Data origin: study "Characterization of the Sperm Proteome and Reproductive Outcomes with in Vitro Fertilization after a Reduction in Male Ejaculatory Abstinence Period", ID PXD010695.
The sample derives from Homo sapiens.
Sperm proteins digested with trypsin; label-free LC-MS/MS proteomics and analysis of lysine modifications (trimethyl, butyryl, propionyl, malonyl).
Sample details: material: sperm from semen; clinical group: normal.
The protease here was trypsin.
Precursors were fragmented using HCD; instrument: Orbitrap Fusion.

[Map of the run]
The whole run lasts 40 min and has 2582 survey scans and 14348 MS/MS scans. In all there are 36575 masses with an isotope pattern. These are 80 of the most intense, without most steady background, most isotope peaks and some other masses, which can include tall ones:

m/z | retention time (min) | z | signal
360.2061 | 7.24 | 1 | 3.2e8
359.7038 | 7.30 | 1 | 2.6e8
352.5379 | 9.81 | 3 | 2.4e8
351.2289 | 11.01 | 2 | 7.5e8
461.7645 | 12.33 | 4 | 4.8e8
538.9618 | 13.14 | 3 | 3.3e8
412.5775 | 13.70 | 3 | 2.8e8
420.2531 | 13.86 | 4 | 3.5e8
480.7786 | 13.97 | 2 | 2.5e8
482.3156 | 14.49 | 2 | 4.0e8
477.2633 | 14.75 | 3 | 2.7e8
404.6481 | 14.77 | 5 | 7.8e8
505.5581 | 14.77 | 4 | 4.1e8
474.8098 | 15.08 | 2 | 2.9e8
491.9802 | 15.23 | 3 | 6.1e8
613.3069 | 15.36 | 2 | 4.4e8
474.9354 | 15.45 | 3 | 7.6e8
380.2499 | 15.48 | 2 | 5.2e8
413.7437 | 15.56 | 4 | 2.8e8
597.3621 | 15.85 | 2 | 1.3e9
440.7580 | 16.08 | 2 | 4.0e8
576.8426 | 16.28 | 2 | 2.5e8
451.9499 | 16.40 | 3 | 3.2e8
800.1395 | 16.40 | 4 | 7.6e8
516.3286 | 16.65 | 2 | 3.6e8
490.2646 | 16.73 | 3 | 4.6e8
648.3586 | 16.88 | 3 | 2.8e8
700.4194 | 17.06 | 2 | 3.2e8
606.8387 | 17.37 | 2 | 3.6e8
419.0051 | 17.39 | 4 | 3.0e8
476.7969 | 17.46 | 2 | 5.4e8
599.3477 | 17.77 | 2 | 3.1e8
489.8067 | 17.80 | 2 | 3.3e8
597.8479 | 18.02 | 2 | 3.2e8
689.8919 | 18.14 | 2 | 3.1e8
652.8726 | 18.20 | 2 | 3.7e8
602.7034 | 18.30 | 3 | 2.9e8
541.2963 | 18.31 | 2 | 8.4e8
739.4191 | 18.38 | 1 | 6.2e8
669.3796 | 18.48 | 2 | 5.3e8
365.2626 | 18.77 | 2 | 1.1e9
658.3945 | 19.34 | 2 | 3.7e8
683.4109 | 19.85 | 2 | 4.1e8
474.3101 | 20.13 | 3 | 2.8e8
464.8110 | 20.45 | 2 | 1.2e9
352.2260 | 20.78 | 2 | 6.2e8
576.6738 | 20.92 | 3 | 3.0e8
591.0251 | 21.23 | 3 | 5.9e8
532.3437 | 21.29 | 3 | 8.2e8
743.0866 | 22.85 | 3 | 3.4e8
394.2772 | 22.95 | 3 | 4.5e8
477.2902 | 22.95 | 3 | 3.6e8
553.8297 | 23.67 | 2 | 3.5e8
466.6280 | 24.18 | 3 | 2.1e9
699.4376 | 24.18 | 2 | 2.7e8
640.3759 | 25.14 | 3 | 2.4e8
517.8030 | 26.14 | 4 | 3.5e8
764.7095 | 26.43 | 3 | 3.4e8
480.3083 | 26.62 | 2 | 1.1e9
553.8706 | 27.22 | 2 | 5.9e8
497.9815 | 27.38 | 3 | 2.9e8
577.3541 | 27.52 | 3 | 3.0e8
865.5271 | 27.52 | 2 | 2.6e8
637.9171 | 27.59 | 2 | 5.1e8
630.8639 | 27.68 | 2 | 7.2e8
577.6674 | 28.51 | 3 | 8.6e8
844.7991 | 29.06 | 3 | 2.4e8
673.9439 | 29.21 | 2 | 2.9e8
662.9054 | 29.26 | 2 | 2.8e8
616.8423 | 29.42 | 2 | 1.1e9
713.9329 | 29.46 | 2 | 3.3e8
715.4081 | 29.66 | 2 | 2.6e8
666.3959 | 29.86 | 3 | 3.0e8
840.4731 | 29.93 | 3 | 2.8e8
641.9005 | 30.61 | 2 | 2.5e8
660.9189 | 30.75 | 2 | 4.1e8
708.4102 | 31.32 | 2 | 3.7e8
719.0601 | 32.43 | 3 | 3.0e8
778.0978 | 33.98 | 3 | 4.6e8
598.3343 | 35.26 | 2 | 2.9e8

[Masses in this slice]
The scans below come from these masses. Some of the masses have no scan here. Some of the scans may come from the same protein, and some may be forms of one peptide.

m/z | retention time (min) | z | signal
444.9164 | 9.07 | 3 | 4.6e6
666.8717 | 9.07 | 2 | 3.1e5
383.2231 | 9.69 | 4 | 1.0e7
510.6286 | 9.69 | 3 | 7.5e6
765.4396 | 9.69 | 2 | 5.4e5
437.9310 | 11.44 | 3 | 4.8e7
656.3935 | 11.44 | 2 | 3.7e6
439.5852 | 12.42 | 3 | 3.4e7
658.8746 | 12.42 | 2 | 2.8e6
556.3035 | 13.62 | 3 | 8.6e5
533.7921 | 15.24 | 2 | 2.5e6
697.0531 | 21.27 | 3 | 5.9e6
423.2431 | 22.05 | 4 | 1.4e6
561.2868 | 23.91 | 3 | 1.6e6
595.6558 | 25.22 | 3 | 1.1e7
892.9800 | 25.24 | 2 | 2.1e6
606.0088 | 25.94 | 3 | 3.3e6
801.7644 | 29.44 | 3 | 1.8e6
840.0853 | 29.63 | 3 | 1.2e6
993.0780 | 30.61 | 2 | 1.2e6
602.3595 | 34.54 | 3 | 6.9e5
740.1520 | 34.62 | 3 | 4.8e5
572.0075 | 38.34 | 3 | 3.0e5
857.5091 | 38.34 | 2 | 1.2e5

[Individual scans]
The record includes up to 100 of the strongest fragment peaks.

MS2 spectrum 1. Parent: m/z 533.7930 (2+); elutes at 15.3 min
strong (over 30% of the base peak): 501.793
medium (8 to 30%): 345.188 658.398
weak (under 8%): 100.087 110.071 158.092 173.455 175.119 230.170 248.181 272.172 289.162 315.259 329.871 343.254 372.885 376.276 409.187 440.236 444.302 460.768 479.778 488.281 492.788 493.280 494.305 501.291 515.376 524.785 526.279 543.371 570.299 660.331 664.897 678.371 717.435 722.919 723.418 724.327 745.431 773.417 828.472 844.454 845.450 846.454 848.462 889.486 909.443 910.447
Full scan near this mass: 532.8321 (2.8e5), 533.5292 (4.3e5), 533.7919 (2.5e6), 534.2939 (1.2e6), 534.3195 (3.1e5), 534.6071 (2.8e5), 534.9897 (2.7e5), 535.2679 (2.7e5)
Possible identities:
1) (+229.16)-LTVDSM(+15.99)R, 85%
2) anything else, 15%
Source protein: TBC1 domain family member 21 (TBC1D21, Q8IYX1)
Annotation: 175.119 -> y1+; 409.187 -> y3+; 724.327 -> y6+; 343.254 -> b1+; 444.302 -> b2+; 543.371 -> b3+; 658.398 -> b4+; 745.431 -> b5+; 158.092 -> y1-NH3+; 345.188 -> y3-CH4SO+; 660.331 -> y6-CH4SO+; 828.472 -> b6-CH4SO+; 315.259 -> a1+; 515.376 -> a3+; 717.435 -> a5+; 501.793 -> precursor-CH4SO++; 524.785 -> precursor-H2O++; 230.170 -> tag ion

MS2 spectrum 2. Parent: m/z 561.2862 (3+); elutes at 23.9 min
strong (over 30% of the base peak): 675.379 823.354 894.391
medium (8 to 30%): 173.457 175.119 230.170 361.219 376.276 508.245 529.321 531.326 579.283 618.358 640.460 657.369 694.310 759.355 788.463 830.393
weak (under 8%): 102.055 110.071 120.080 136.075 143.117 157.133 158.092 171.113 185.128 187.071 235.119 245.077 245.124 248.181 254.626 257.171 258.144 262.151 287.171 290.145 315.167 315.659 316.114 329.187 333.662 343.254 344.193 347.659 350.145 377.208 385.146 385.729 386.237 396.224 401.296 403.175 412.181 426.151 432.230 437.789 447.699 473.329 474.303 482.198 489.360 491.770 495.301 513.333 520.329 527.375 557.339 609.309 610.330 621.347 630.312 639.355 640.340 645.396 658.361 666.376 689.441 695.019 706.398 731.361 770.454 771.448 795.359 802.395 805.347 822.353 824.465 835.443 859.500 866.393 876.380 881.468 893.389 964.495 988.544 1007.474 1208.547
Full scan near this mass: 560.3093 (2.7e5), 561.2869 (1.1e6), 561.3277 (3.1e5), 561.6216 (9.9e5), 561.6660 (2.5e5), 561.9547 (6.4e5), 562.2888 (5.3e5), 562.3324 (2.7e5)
Possible identities:
1) (+229.16)-M(+15.99)MADEALGSGLVSR, 75%
2) (+229.16)-MM(+15.99)ADEALGSGLVSR, 25%
Too few site-determining ions to place the modification firmly.
Source protein: Delta(3,5)-Delta(2,4)-dienoyl-CoA isomerase, mitochondrial (ECH1, Q13011)
Annotation (best match): 175.119 -> y1+; 262.151 -> y2+; 361.219 -> y3+; 474.303 -> y4+; 531.326 -> y5+; 618.358 -> y6+; 675.379 -> y7+; 788.463 -> y8+; 859.500 -> y9+; 988.544 -> y10+; 377.208 -> b1+; 508.245 -> b2+; 579.283 -> b3+; 694.310 -> b4+; 823.354 -> b5+; 894.391 -> b6+; 1007.474 -> b7+; 1208.547 -> b10+; 158.092 -> y1-NH3+; 245.124 -> y2-NH3+; 344.193 -> y3-NH3+; 657.369 -> y7-H2O+; 329.187 -> y7-H2O++; 770.454 -> y8-H2O+; 385.729 -> y8-H2O++; 630.312 -> b4-CH4SO+; 759.355 -> b5-CH4SO+; 805.347 -> b5-H2O+; 830.393 -> b6-CH4SO+; 876.380 -> b6-H2O+; 795.359 -> a5+; 866.393 -> a6+; 143.117 -> internal-LG-CO; 157.133 -> internal-AL-CO; 171.113 -> internal-LG; 185.128 -> internal-AL; 187.071 -> internal-AD; 245.077 -> internal-DE; 258.144 -> internal-LGS; 315.167 -> internal-LGSG; 316.114 -> internal-ADE; 102.055 -> imm E; 230.170 -> tag ion

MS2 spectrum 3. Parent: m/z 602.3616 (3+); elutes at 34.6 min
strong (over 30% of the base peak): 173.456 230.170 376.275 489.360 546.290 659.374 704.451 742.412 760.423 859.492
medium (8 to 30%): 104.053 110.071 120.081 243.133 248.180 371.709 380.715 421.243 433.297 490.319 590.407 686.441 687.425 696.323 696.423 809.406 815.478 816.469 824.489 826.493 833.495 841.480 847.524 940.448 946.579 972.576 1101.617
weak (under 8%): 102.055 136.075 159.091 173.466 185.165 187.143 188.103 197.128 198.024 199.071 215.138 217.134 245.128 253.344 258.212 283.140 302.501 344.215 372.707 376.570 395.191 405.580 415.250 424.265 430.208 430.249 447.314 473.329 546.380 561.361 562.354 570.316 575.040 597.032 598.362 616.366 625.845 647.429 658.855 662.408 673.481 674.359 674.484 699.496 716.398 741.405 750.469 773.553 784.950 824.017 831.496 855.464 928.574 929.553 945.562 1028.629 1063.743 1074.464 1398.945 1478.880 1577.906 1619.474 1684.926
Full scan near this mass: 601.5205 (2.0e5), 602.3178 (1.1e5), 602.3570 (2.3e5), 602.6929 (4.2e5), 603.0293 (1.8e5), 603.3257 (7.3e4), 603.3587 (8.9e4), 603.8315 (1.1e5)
Possible identities:
1) (+229.16)-NAMITVLENTIK(+229.16), 90%
Source protein: Coiled-coil domain-containing protein 92 (CCDC92, Q53HC0)
Annotation: 376.275 -> y1+; 489.360 -> y2+; 590.407 -> y3+; 704.451 -> y4+; 833.495 -> y5+; 946.579 -> y6+; 344.215 -> b1+; 415.250 -> b2+; 546.290 -> b3+; 659.374 -> b4+; 760.423 -> b5+; 859.492 -> b6+; 972.576 -> b7+; 1101.617 -> b8+; 686.441 -> y4-H2O+; 687.425 -> y4-NH3+; 815.478 -> y5-H2O+; 816.469 -> y5-NH3+; 928.574 -> y6-H2O+; 929.553 -> y6-NH3+; 742.412 -> b5-H2O+; 841.480 -> b6-H2O+; 831.496 -> a6+; 187.143 -> internal-IT-CO; 197.128 -> internal-IT-H2O; 215.138 -> internal-IT; 243.133 -> internal-LE; 102.055 -> imm E; 104.053 -> imm M; 230.170 -> tag ion

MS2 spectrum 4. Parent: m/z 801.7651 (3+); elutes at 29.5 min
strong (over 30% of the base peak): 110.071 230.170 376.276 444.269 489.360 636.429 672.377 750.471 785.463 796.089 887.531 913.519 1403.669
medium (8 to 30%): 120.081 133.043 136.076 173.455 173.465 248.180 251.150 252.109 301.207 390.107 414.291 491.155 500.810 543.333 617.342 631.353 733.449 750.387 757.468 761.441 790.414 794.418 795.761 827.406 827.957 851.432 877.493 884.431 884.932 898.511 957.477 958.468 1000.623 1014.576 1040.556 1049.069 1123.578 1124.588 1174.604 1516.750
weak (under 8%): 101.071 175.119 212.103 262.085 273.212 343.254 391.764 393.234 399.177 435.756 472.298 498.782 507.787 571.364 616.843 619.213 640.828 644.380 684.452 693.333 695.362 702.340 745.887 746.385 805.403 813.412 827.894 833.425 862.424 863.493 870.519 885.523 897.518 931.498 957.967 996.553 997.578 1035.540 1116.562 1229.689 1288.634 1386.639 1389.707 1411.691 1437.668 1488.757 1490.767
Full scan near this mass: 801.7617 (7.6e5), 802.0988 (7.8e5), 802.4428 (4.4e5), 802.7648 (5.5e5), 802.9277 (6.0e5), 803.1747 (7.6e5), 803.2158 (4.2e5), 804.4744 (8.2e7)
Possible identities:
1) (+229.16)-ALEEIQTC(+57.02)NDIHNFLK(+229.16), 99%
Source protein: Testis-expressed protein 11 (TEX11, Q8IYF3)
Annotation: 376.276 -> y1+; 489.360 -> y2+; 636.429 -> y3+; 750.471 -> y4+; 887.531 -> y5+; 444.269 -> y5++; 1000.623 -> y6+; 500.810 -> y6++; 1229.689 -> y8+; 1389.707 -> y9+; 695.362 -> y9++; 1490.767 -> y10+; 745.887 -> y10++; 301.207 -> b1+; 414.291 -> b2+; 543.333 -> b3+; 672.377 -> b4+; 785.463 -> b5+; 913.519 -> b6+; 1014.576 -> b7+; 1174.604 -> b8+; 1288.634 -> b9+; 1403.669 -> b10+; 1516.750 -> b11+; 827.406 -> b12++; 884.431 -> b13++; 957.967 -> b14++; 733.449 -> y4-NH3+; 435.756 -> y5-NH3++; 996.553 -> b7-H2O+; 1386.639 -> b10-NH3+; 273.212 -> a1+; 644.380 -> a4+; 757.468 -> a5+; 885.523 -> a6+; 1488.757 -> a11+; 795.761 -> precursor-H2O+++; 796.089 -> precursor-NH3+++; 251.150 -> internal-IH; 252.109 -> internal-HN; 262.085 -> internal-TC(+57.02); 390.107 -> internal-C(+57.02)ND; 399.177 -> internal-HNF; 491.155 -> internal-TC(+57.02)ND; 101.071 -> imm Q; 110.071 -> imm H; 120.081 -> imm F; 133.043 -> imm C(cam); 230.170 -> tag ion; 746.385 -> y10++ isotope; 884.932 -> b13++ isotope; 958.468 -> b14++ isotope

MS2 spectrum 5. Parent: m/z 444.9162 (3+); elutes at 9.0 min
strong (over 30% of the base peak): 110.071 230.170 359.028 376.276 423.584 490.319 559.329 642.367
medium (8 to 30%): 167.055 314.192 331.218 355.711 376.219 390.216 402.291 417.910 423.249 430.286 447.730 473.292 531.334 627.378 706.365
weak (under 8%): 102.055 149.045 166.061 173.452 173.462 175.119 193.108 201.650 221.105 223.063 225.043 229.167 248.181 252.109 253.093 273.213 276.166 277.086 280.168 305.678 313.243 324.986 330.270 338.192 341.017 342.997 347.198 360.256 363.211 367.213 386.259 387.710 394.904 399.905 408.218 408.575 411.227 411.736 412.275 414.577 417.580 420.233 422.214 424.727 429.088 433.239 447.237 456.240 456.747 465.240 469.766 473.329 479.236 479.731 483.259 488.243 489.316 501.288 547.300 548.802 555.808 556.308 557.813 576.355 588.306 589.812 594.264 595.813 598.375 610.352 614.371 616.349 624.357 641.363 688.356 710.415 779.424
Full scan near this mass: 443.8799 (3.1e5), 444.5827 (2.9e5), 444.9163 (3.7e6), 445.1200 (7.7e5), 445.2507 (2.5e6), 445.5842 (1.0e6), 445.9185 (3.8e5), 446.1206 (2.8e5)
Possible identities:
1) (+229.16)-TVEM(+15.99)HNK(+229.16), 99%
Source protein: Hexokinase-1 (HK1, P19367)
Annotation: 376.276 -> y1+; 490.319 -> y2+; 627.378 -> y3+; 314.192 -> y3++; 387.710 -> y4++; 331.218 -> b1+; 430.286 -> b2+; 559.329 -> b3+; 706.365 -> b4+; 422.214 -> b5++; 479.236 -> b6++; 473.292 -> y2-NH3+; 610.352 -> y3-NH3+; 305.678 -> y3-NH3++; 710.415 -> y4-CH4SO+; 355.711 -> y4-CH4SO++; 412.275 -> b2-H2O+; 642.367 -> b4-CH4SO+; 688.356 -> b4-H2O+; 779.424 -> b5-CH4SO+; 402.291 -> a2+; 531.334 -> a3+; 423.584 -> precursor-CH4SO+++; 252.109 -> internal-HN; 277.086 -> internal-EM(+15.99); 102.055 -> imm E; 110.071 -> imm H; 230.170 -> tag ion

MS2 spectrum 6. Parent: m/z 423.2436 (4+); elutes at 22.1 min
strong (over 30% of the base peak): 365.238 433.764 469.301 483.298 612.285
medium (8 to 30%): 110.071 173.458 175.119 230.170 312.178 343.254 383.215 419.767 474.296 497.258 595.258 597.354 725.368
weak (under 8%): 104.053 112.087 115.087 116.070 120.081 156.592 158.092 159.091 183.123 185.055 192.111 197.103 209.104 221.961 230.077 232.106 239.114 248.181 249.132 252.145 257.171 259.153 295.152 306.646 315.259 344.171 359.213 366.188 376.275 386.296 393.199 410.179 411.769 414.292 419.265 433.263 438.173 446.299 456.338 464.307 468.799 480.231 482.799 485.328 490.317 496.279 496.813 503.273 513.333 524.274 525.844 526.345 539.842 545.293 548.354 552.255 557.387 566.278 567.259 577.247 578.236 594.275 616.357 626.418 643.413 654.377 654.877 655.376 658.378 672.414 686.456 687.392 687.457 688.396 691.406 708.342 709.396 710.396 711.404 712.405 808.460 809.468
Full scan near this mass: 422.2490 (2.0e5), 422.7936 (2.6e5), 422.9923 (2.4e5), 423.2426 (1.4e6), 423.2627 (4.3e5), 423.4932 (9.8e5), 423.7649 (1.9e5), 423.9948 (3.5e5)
Possible identities: no reliable match

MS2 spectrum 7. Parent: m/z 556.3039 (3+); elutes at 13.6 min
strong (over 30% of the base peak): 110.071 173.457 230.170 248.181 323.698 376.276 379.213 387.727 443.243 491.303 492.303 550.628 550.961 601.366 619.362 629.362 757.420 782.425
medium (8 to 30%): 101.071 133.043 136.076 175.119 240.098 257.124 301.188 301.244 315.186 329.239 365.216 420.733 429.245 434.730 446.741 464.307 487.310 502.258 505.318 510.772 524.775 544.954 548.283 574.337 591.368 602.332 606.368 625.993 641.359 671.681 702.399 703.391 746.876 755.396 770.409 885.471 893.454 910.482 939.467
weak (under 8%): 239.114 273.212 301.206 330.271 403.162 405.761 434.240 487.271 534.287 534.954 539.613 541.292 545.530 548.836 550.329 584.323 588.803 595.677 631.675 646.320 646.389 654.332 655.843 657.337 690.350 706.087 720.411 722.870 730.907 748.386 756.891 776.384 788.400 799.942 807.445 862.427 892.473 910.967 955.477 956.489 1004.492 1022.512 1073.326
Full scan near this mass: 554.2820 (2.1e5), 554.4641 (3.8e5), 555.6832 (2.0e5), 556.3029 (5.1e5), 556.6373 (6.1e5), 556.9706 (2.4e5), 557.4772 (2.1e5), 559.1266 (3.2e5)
Possible identities:
1) (+229.16)-VYHQQYQDK(+229.16), 99%
Source protein: Phosphatidylinositol 3-kinase regulatory subunit beta (PIK3R2, O00459)
Annotation: 376.276 -> y1+; 491.303 -> y2+; 619.362 -> y3+; 782.425 -> y4+; 910.482 -> y5+; 329.239 -> b1+; 492.303 -> b2+; 629.362 -> b3+; 315.186 -> b3++; 757.420 -> b4+; 379.213 -> b4++; 885.471 -> b5+; 443.243 -> b5++; 524.775 -> b6++; 588.803 -> b7++; 646.320 -> b8++; 602.332 -> y3-NH3+; 892.473 -> y5-H2O+; 893.454 -> y5-NH3+; 446.741 -> y5-H2O++; 510.772 -> y6-H2O++; 434.240 -> b5-H2O++; 434.730 -> b5-NH3++; 301.244 -> a1+; 464.307 -> a2+; 601.366 -> a3+; 550.628 -> precursor-NH3+++; 257.124 -> internal-QQ; 101.071 -> imm Q; 110.071 -> imm H; 136.076 -> imm Y; 230.170 -> tag ion; 550.961 -> precursor-NH3+++ isotope

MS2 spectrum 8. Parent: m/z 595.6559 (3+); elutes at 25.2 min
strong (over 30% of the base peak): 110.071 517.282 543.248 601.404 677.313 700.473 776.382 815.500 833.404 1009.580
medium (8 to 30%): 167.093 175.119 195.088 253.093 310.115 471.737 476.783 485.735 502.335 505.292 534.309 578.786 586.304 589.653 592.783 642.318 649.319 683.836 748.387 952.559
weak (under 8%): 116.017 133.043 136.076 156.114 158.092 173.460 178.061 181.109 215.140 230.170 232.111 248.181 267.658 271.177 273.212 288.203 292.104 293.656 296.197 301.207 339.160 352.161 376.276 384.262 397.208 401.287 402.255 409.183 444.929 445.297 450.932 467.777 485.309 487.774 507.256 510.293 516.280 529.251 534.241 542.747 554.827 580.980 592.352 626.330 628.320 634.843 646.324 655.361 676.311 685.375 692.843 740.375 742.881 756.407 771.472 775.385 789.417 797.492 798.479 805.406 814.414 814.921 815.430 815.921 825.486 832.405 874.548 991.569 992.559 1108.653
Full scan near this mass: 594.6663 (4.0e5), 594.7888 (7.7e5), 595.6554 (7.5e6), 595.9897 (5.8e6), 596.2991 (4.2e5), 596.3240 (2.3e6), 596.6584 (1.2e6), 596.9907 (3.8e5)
Possible identities:
1) (+229.16)-ATDC(+57.02)VGHDVVTLLR, 99%
Source protein: Hexokinase-1 (HK1, P19367)
Annotation: 175.119 -> y1+; 288.203 -> y2+; 401.287 -> y3+; 502.335 -> y4+; 601.404 -> y5+; 700.473 -> y6+; 815.500 -> y7+; 952.559 -> y8+; 476.783 -> y8++; 1009.580 -> y9+; 505.292 -> y9++; 1108.653 -> y10+; 554.827 -> y10++; 634.843 -> y11++; 742.881 -> y13++; 301.207 -> b1+; 402.255 -> b2+; 517.282 -> b3+; 677.313 -> b4+; 776.382 -> b5+; 833.404 -> b6+; 485.735 -> b7++; 543.248 -> b8++; 592.783 -> b9++; 642.318 -> b10++; 692.843 -> b11++; 158.092 -> y1-NH3+; 271.177 -> y2-NH3+; 384.262 -> y3-NH3+; 485.309 -> y4-NH3+; 797.492 -> y7-H2O+; 798.479 -> y7-NH3+; 467.777 -> y8-H2O++; 991.569 -> y9-H2O+; 992.559 -> y9-NH3+; 626.330 -> y11-NH3++; 534.241 -> b8-H2O++; 683.836 -> b11-H2O++; 740.375 -> b12-H2O++; 273.212 -> a1+; 649.319 -> a4+; 748.387 -> a5+; 805.406 -> a6+; 589.653 -> precursor-H2O+++; 167.093 -> internal-GH-CO; 195.088 -> internal-GH; 215.140 -> internal-TL; 253.093 -> internal-HD; 310.115 -> internal-GHD; 352.161 -> internal-HDV; 409.183 -> internal-VGHD; 110.071 -> imm H; 133.043 -> imm C(cam); 230.170 -> tag ion

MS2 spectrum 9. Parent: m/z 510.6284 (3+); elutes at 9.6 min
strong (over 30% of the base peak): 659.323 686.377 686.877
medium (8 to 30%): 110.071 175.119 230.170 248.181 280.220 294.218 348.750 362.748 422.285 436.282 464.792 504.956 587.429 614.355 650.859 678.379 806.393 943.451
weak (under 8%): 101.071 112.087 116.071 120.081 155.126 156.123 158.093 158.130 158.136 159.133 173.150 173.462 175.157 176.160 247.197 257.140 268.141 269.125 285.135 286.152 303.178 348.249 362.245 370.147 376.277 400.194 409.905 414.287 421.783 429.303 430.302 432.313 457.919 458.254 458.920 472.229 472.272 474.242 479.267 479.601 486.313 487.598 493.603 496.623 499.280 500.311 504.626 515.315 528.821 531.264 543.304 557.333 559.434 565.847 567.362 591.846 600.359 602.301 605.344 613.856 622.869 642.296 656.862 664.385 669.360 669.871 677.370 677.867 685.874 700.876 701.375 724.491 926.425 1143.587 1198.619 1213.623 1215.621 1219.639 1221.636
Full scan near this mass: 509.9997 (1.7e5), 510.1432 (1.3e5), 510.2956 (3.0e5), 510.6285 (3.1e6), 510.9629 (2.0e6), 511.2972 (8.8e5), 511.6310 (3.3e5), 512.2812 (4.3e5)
Possible identities:
1) (+229.16)-K(+229.16)HFGAGGNQR, 99%
Source protein: Vacuolar protein sorting-associated protein 35 (VPS35, Q96QK1)
Annotation: 175.119 -> y1+; 303.178 -> y2+; 474.242 -> y4+; 531.264 -> y5+; 602.301 -> y6+; 659.323 -> y7+; 806.393 -> y8+; 943.451 -> y9+; 472.229 -> y9++; 587.429 -> b1+; 294.218 -> b1++; 724.491 -> b2+; 362.748 -> b2++; 436.282 -> b3++; 464.792 -> b4++; 500.311 -> b5++; 528.821 -> b6++; 557.333 -> b7++; 614.355 -> b8++; 678.379 -> b9++; 158.093 -> y1-NH3+; 286.152 -> y2-NH3+; 400.194 -> y3-NH3+; 642.296 -> y7-NH3+; 926.425 -> y9-NH3+; 605.344 -> b8-H2O++; 669.871 -> b9-NH3++; 559.434 -> a1+; 504.626 -> precursor-H2O+++; 504.956 -> precursor-NH3+++; 257.140 -> internal-HF-CO; 285.135 -> internal-HF; 101.071 -> imm Q; 110.071 -> imm H; 112.087 -> imm R-NH3; 120.081 -> imm F; 230.170 -> tag ion

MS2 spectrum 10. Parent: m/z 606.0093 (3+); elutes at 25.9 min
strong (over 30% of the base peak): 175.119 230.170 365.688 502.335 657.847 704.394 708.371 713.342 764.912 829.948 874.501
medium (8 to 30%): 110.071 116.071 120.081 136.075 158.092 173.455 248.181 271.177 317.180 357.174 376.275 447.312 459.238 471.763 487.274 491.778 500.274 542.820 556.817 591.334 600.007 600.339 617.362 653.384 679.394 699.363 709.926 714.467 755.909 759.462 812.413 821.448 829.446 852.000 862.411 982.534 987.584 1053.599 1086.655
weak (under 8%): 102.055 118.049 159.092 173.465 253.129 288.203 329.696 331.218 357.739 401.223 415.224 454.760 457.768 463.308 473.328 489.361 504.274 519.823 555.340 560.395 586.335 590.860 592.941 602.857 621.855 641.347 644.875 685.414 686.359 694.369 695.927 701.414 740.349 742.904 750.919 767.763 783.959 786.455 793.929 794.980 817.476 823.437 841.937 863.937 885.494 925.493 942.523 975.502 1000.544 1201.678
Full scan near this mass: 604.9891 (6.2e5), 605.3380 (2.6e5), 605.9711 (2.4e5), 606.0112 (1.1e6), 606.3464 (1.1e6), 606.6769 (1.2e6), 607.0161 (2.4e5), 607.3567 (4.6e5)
Possible identities:
1) (+229.16)-NDRDVLGISDTLIR, 99%
Source protein: Cystathionine gamma-lyase (CTH, P32929)
Annotation: 175.119 -> y1+; 288.203 -> y2+; 502.335 -> y4+; 617.362 -> y5+; 704.394 -> y6+; 817.476 -> y7+; 874.501 -> y8+; 987.584 -> y9+; 1086.655 -> y10+; 1201.678 -> y11+; 679.394 -> y12++; 459.238 -> b2+; 365.688 -> b4++; 415.224 -> b5++; 942.523 -> b6+; 471.763 -> b6++; 500.274 -> b7++; 556.817 -> b8++; 600.339 -> b9++; 657.847 -> b10++; 708.371 -> b11++; 764.912 -> b12++; 821.448 -> b13++; 158.092 -> y1-NH3+; 271.177 -> y2-NH3+; 713.342 -> b4-NH3+; 357.174 -> b4-NH3++; 812.413 -> b5-NH3+; 925.493 -> b6-NH3+; 591.334 -> b9-H2O++; 699.363 -> b11-H2O++; 755.909 -> b12-H2O++; 600.007 -> precursor-H2O+++; 230.170 -> tag ion

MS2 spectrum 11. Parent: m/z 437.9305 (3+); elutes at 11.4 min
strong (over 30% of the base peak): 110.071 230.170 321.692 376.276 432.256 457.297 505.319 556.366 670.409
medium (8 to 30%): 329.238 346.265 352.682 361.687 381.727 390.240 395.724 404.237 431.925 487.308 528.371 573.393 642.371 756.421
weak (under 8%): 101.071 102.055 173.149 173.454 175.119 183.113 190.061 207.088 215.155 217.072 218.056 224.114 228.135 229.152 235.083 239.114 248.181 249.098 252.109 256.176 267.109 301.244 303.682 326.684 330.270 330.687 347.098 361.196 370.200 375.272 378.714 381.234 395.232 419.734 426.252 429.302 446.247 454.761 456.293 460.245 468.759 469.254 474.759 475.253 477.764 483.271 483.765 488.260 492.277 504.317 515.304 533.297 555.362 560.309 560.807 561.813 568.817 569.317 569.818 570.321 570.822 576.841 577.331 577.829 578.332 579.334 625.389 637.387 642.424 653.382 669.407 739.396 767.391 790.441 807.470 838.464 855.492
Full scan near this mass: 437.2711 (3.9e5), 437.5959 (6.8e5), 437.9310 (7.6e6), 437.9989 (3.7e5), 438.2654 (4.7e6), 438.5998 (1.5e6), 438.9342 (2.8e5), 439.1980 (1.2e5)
Possible identities:
1) (+229.16)-VQVNHEK(+229.16), 99%
Source protein: Hexokinase-1 (HK1, P19367)
Annotation: 376.276 -> y1+; 505.319 -> y2+; 642.371 -> y3+; 321.692 -> y3++; 756.421 -> y4+; 378.714 -> y4++; 855.492 -> y5+; 492.277 -> y6++; 329.238 -> b1+; 457.297 -> b2+; 556.366 -> b3+; 670.409 -> b4+; 807.470 -> b5+; 404.237 -> b5++; 468.759 -> b6++; 487.308 -> y2-H2O+; 739.396 -> y4-NH3+; 370.200 -> y4-NH3++; 838.464 -> y5-NH3+; 419.734 -> y5-NH3++; 483.271 -> y6-H2O++; 483.765 -> y6-NH3++; 653.382 -> b4-NH3+; 790.441 -> b5-NH3+; 395.232 -> b5-H2O++; 395.724 -> b5-NH3++; 460.245 -> b6-NH3++; 301.244 -> a1+; 429.302 -> a2+; 528.371 -> a3+; 431.925 -> precursor-H2O+++; 432.256 -> precursor-NH3+++; 224.114 -> internal-NH-CO; 228.135 -> internal-QV; 239.114 -> internal-HE-CO; 249.098 -> internal-HE-H2O; 252.109 -> internal-NH; 267.109 -> internal-HE; 101.071 -> imm Q; 102.055 -> imm E; 110.071 -> imm H; 230.170 -> tag ion

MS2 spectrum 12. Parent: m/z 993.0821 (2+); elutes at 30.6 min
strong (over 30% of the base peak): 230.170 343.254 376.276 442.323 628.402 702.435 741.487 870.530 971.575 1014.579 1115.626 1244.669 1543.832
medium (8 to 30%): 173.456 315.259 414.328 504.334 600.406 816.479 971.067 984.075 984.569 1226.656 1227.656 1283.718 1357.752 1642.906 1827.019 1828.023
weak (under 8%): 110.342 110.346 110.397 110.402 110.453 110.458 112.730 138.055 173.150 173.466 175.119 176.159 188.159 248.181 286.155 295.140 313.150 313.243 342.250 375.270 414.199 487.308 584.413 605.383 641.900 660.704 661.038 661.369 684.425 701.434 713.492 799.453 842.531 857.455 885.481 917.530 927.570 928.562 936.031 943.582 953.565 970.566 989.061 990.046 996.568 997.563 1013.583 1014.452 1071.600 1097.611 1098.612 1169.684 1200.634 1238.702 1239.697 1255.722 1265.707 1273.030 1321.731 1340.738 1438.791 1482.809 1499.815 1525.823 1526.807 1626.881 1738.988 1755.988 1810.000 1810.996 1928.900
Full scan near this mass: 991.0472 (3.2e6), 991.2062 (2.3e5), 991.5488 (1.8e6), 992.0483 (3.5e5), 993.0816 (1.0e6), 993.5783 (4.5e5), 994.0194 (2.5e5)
Possible identities:
1) (+229.16)-LVWIETPTNPTQK(+229.16), 99%
Source protein: Cystathionine gamma-lyase (CTH, P32929)
Annotation: 376.276 -> y1+; 504.334 -> y2+; 605.383 -> y3+; 702.435 -> y4+; 816.479 -> y5+; 917.530 -> y6+; 1014.579 -> y7+; 1115.626 -> y8+; 1244.669 -> y9+; 1357.752 -> y10+; 1543.832 -> y11+; 1642.906 -> y12+; 343.254 -> b1+; 442.323 -> b2+; 628.402 -> b3+; 741.487 -> b4+; 870.530 -> b5+; 971.575 -> b6+; 1169.684 -> b8+; 1283.718 -> b9+; 487.308 -> y2-NH3+; 684.425 -> y4-H2O+; 799.453 -> y5-NH3+; 996.568 -> y7-H2O+; 1097.611 -> y8-H2O+; 1226.656 -> y9-H2O+; 1340.738 -> y10-NH3+; 1525.823 -> y11-H2O+; 1526.807 -> y11-NH3+; 953.565 -> b6-H2O+; 1265.707 -> b9-H2O+; 315.259 -> a1+; 414.328 -> a2+; 600.406 -> a3+; 713.492 -> a4+; 842.531 -> a5+; 943.582 -> a6+; 1255.722 -> a9+; 984.075 -> precursor-H2O++; 984.569 -> precursor-NH3++; 286.155 -> internal-VW; 295.140 -> internal-PTN-H2O; 313.150 -> internal-PTN; 414.199 -> internal-TPTN; 230.170 -> tag ion; 1098.612 -> y8-H2O+ isotope; 1227.656 -> y9-H2O+ isotope

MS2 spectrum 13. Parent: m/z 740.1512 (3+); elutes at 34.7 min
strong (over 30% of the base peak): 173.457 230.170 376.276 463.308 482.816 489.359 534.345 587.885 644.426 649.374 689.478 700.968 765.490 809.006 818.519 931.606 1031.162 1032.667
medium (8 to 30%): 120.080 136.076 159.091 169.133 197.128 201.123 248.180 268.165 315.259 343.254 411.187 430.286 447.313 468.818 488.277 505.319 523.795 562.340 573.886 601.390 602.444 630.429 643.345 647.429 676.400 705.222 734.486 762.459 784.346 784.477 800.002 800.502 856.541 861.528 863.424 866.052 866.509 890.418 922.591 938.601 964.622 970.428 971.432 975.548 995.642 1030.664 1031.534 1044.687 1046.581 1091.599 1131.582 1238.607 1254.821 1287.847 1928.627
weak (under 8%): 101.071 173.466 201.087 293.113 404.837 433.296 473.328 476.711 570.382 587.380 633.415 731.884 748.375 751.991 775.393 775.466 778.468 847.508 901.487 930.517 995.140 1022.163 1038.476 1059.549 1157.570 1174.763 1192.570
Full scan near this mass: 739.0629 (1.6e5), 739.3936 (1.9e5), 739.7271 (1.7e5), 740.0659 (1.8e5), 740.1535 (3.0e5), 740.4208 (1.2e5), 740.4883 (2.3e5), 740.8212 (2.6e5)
Possible identities:
1) (+229.16)-LTK(+229.16)YPLLLESIIK(+229.16), 99%
Source protein: Rho guanine nucleotide exchange factor 11 (ARHGEF11, O15085)
Annotation: 376.276 -> y1+; 489.359 -> y2+; 602.444 -> y3+; 689.478 -> y4+; 818.519 -> y5+; 931.606 -> y6+; 1044.687 -> y7+; 1254.821 -> y9+; 938.601 -> y12++; 343.254 -> b1+; 964.622 -> b4+; 482.816 -> b4++; 1174.763 -> b6+; 587.885 -> b6++; 1287.847 -> b7+; 644.426 -> b7++; 700.968 -> b8++; 765.490 -> b9++; 809.006 -> b10++; 800.502 -> y5-H2O+; 570.382 -> y8-H2O++; 800.002 -> b10-H2O++; 856.541 -> b11-H2O++; 315.259 -> a1+; 201.123 -> internal-SI; 136.076 -> imm Y; 230.170 -> tag ion

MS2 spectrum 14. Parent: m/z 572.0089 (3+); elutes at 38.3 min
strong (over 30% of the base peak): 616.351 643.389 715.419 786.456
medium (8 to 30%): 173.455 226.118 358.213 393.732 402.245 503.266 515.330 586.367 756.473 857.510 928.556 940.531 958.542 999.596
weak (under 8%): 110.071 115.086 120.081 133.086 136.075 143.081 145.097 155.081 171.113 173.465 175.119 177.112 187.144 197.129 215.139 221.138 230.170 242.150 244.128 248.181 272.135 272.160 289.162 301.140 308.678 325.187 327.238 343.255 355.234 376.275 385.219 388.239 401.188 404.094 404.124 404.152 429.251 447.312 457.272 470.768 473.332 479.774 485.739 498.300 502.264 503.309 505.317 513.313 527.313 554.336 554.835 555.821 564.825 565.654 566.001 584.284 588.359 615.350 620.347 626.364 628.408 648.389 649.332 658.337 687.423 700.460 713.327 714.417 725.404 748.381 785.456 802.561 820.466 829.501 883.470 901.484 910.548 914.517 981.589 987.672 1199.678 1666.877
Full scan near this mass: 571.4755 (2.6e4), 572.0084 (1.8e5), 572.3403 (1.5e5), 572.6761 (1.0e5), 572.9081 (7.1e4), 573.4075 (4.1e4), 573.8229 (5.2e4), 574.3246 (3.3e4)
Possible identities:
1) (+229.16)-SAN(+0.98)LVAATLGAILNR, 99%
Source protein: Hexokinase-1 (HK1, P19367)
Annotation: 175.119 -> y1+; 289.162 -> y2+; 402.245 -> y3+; 515.330 -> y4+; 586.367 -> y5+; 643.389 -> y6+; 756.473 -> y7+; 928.556 -> y9+; 999.596 -> y10+; 388.239 -> b2+; 503.266 -> b3+; 616.351 -> b4+; 715.419 -> b5+; 786.456 -> b6+; 958.542 -> b8+; 1199.678 -> b11+; 272.135 -> y2-NH3+; 385.219 -> y3-NH3+; 498.300 -> y4-NH3+; 626.364 -> y6-NH3+; 910.548 -> y9-H2O+; 981.589 -> y10-H2O+; 940.531 -> b8-H2O+; 588.359 -> a4+; 687.423 -> a5+; 566.001 -> precursor-H2O+++; 857.510 -> precursor++; 115.086 -> internal-AA-CO; 143.081 -> internal-AA; 171.113 -> internal-VA; 187.144 -> internal-TL-CO; 197.129 -> internal-TL-H2O; 215.139 -> internal-TL; 226.118 -> internal-AAT-H2O; 242.150 -> internal-VAA; 244.128 -> internal-AAT; 272.160 -> internal-TLG; 355.234 -> internal-LVAA; 230.170 -> tag ion

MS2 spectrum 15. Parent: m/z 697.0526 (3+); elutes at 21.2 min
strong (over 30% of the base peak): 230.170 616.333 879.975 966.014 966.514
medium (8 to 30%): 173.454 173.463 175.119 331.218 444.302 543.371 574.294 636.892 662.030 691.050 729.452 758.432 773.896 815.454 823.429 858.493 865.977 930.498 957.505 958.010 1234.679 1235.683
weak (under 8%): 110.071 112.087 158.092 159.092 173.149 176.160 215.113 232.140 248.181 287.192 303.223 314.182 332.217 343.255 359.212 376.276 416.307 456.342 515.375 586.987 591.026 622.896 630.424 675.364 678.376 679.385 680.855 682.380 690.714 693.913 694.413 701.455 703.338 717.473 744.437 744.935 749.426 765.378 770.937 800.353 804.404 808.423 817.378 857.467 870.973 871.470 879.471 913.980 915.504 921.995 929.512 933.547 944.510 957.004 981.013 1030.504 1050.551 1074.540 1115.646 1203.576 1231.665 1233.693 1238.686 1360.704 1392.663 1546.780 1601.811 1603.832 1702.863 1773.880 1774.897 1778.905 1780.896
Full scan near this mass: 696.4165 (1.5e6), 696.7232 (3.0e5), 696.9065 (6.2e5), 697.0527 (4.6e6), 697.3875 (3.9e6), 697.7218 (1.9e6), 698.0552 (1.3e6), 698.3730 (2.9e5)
Possible identities:
1) (+229.16)-TIVWEGK(+229.16)NENEVGR, 99%
Source protein: GDP-mannose 4,6 dehydratase (GMDS, O60547)
Annotation: 175.119 -> y1+; 232.140 -> y2+; 574.294 -> y5+; 703.338 -> y6+; 817.378 -> y7+; 1231.665 -> y9+; 616.333 -> y9++; 1360.704 -> y10+; 680.855 -> y10++; 1546.780 -> y11+; 773.896 -> y11++; 823.429 -> y12++; 586.987 -> y13+++; 331.218 -> b1+; 444.302 -> b2+; 543.371 -> b3+; 729.452 -> b4+; 858.493 -> b5+; 636.892 -> b7++; 693.913 -> b8++; 758.432 -> b9++; 815.454 -> b10++; 879.975 -> b11++; 929.512 -> b12++; 158.092 -> y1-NH3+; 215.113 -> y2-NH3+; 314.182 -> y3-NH3+; 800.353 -> y7-NH3+; 765.378 -> y11-NH3++; 749.426 -> b9-H2O++; 870.973 -> b11-H2O++; 871.470 -> b11-NH3++; 303.223 -> a1+; 416.307 -> a2+; 515.375 -> a3+; 701.455 -> a4+; 691.050 -> precursor-H2O+++; 112.087 -> imm R-NH3; 159.092 -> imm W; 230.170 -> tag ion; 694.413 -> b8++ isotope

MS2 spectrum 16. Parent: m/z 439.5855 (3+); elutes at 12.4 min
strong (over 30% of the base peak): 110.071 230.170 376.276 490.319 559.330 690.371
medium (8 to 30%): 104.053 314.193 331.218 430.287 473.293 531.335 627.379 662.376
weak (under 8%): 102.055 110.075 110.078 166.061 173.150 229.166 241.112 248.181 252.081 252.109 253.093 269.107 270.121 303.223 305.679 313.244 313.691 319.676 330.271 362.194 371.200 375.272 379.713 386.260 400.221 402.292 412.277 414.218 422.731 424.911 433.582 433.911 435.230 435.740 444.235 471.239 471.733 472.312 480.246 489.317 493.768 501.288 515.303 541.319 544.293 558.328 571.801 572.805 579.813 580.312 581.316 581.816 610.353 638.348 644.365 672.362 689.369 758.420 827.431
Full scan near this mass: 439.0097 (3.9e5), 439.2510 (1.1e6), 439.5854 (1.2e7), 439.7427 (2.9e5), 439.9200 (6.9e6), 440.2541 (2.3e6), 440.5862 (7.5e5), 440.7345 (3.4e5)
Compared with scan 5, the neutral mass is about 15.99 Da lighter. Shared peaks include that scan's b1+, b2+, b3+, y1+, y2+, y3+ and y3++. Moved by the same mass, divided by the ion's charge: that scan's b4+ to 690.371, b5++ to 414.218, b6++ to 471.239, y4++ to 379.713.
Possible identities:
1) (+229.16)-TVEMHNK(+229.16), 99%
Source protein: Hexokinase-1 (HK1, P19367)
Annotation: 376.276 -> y1+; 490.319 -> y2+; 627.379 -> y3+; 314.193 -> y3++; 758.420 -> y4+; 379.713 -> y4++; 444.235 -> y5++; 493.768 -> y6++; 331.218 -> b1+; 430.287 -> b2+; 559.330 -> b3+; 690.371 -> b4+; 827.431 -> b5+; 414.218 -> b5++; 471.239 -> b6++; 472.312 -> y2-H2O+; 473.293 -> y2-NH3+; 610.353 -> y3-NH3+; 305.679 -> y3-NH3++; 371.200 -> y4-NH3++; 435.230 -> y5-H2O++; 412.277 -> b2-H2O+; 541.319 -> b3-H2O+; 672.362 -> b4-H2O+; 303.223 -> a1+; 402.292 -> a2+; 531.335 -> a3+; 662.376 -> a4+; 433.582 -> precursor-H2O+++; 433.911 -> precursor-NH3+++; 241.112 -> internal-MH-CO; 252.109 -> internal-HN; 269.107 -> internal-MH; 102.055 -> imm E; 104.053 -> imm M; 110.071 -> imm H; 230.170 -> tag ion

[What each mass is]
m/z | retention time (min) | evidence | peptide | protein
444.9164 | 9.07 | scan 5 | (+229.16)-TVEM(+15.99)HNK(+229.16) | HK1
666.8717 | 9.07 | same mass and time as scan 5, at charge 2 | (+229.16)-TVEM(+15.99)HNK(+229.16) | HK1
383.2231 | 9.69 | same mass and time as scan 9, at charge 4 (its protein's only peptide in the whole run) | (+229.16)-K(+229.16)HFGAGGNQR | VPS35 (rests on one peptide)
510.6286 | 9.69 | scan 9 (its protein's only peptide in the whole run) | (+229.16)-K(+229.16)HFGAGGNQR | VPS35 (rests on one peptide)
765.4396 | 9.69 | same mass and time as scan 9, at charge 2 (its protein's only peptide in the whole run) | (+229.16)-K(+229.16)HFGAGGNQR | VPS35 (rests on one peptide)
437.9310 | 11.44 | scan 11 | (+229.16)-VQVNHEK(+229.16) | HK1
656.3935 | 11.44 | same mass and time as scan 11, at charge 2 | (+229.16)-VQVNHEK(+229.16) | HK1
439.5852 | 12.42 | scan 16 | (+229.16)-TVEMHNK(+229.16) | HK1
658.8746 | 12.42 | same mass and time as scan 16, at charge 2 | (+229.16)-TVEMHNK(+229.16) | HK1
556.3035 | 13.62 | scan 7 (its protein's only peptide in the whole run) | (+229.16)-VYHQQYQDK(+229.16) | PIK3R2 (rests on one peptide)
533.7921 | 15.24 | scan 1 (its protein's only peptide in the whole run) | (+229.16)-LTVDSM(+15.99)R | TBC1D21 (rests on one peptide)
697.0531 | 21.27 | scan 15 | (+229.16)-TIVWEGK(+229.16)NENEVGR | GMDS
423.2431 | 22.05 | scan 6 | unknown | -
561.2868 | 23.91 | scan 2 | (+229.16)-M(+15.99)MADEALGSGLVSR (site uncertain) | ECH1
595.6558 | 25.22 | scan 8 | (+229.16)-ATDC(+57.02)VGHDVVTLLR | HK1
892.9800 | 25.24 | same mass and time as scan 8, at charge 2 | (+229.16)-ATDC(+57.02)VGHDVVTLLR | HK1
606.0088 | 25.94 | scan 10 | (+229.16)-NDRDVLGISDTLIR | CTH
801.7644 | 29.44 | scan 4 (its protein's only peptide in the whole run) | (+229.16)-ALEEIQTC(+57.02)NDIHNFLK(+229.16) | TEX11 (rests on one peptide)
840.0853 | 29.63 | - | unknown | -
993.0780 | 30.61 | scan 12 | (+229.16)-LVWIETPTNPTQK(+229.16) | CTH
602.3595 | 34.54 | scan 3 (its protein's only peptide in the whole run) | (+229.16)-NAMITVLENTIK(+229.16) | CCDC92 (rests on one peptide)
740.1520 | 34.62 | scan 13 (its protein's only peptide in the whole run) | (+229.16)-LTK(+229.16)YPLLLESIIK(+229.16) | ARHGEF11 (rests on one peptide)
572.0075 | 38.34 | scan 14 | (+229.16)-SAN(+0.98)LVAATLGAILNR | HK1
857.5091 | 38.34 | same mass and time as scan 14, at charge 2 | (+229.16)-SAN(+0.98)LVAATLGAILNR | HK1

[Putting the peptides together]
- Scans 5, 8, 11, 14 and 16: 4 peptides of Hexokinase-1 (HK1, P19367). These scans cover residues 95-101, 382-396, 552-558 and 625-638 of its 917 residues.
- Scans 10 and 12: 2 peptides of Cystathionine gamma-lyase (CTH, P32929). These scans cover residues 153-165 and 362-375 of its 405 residues.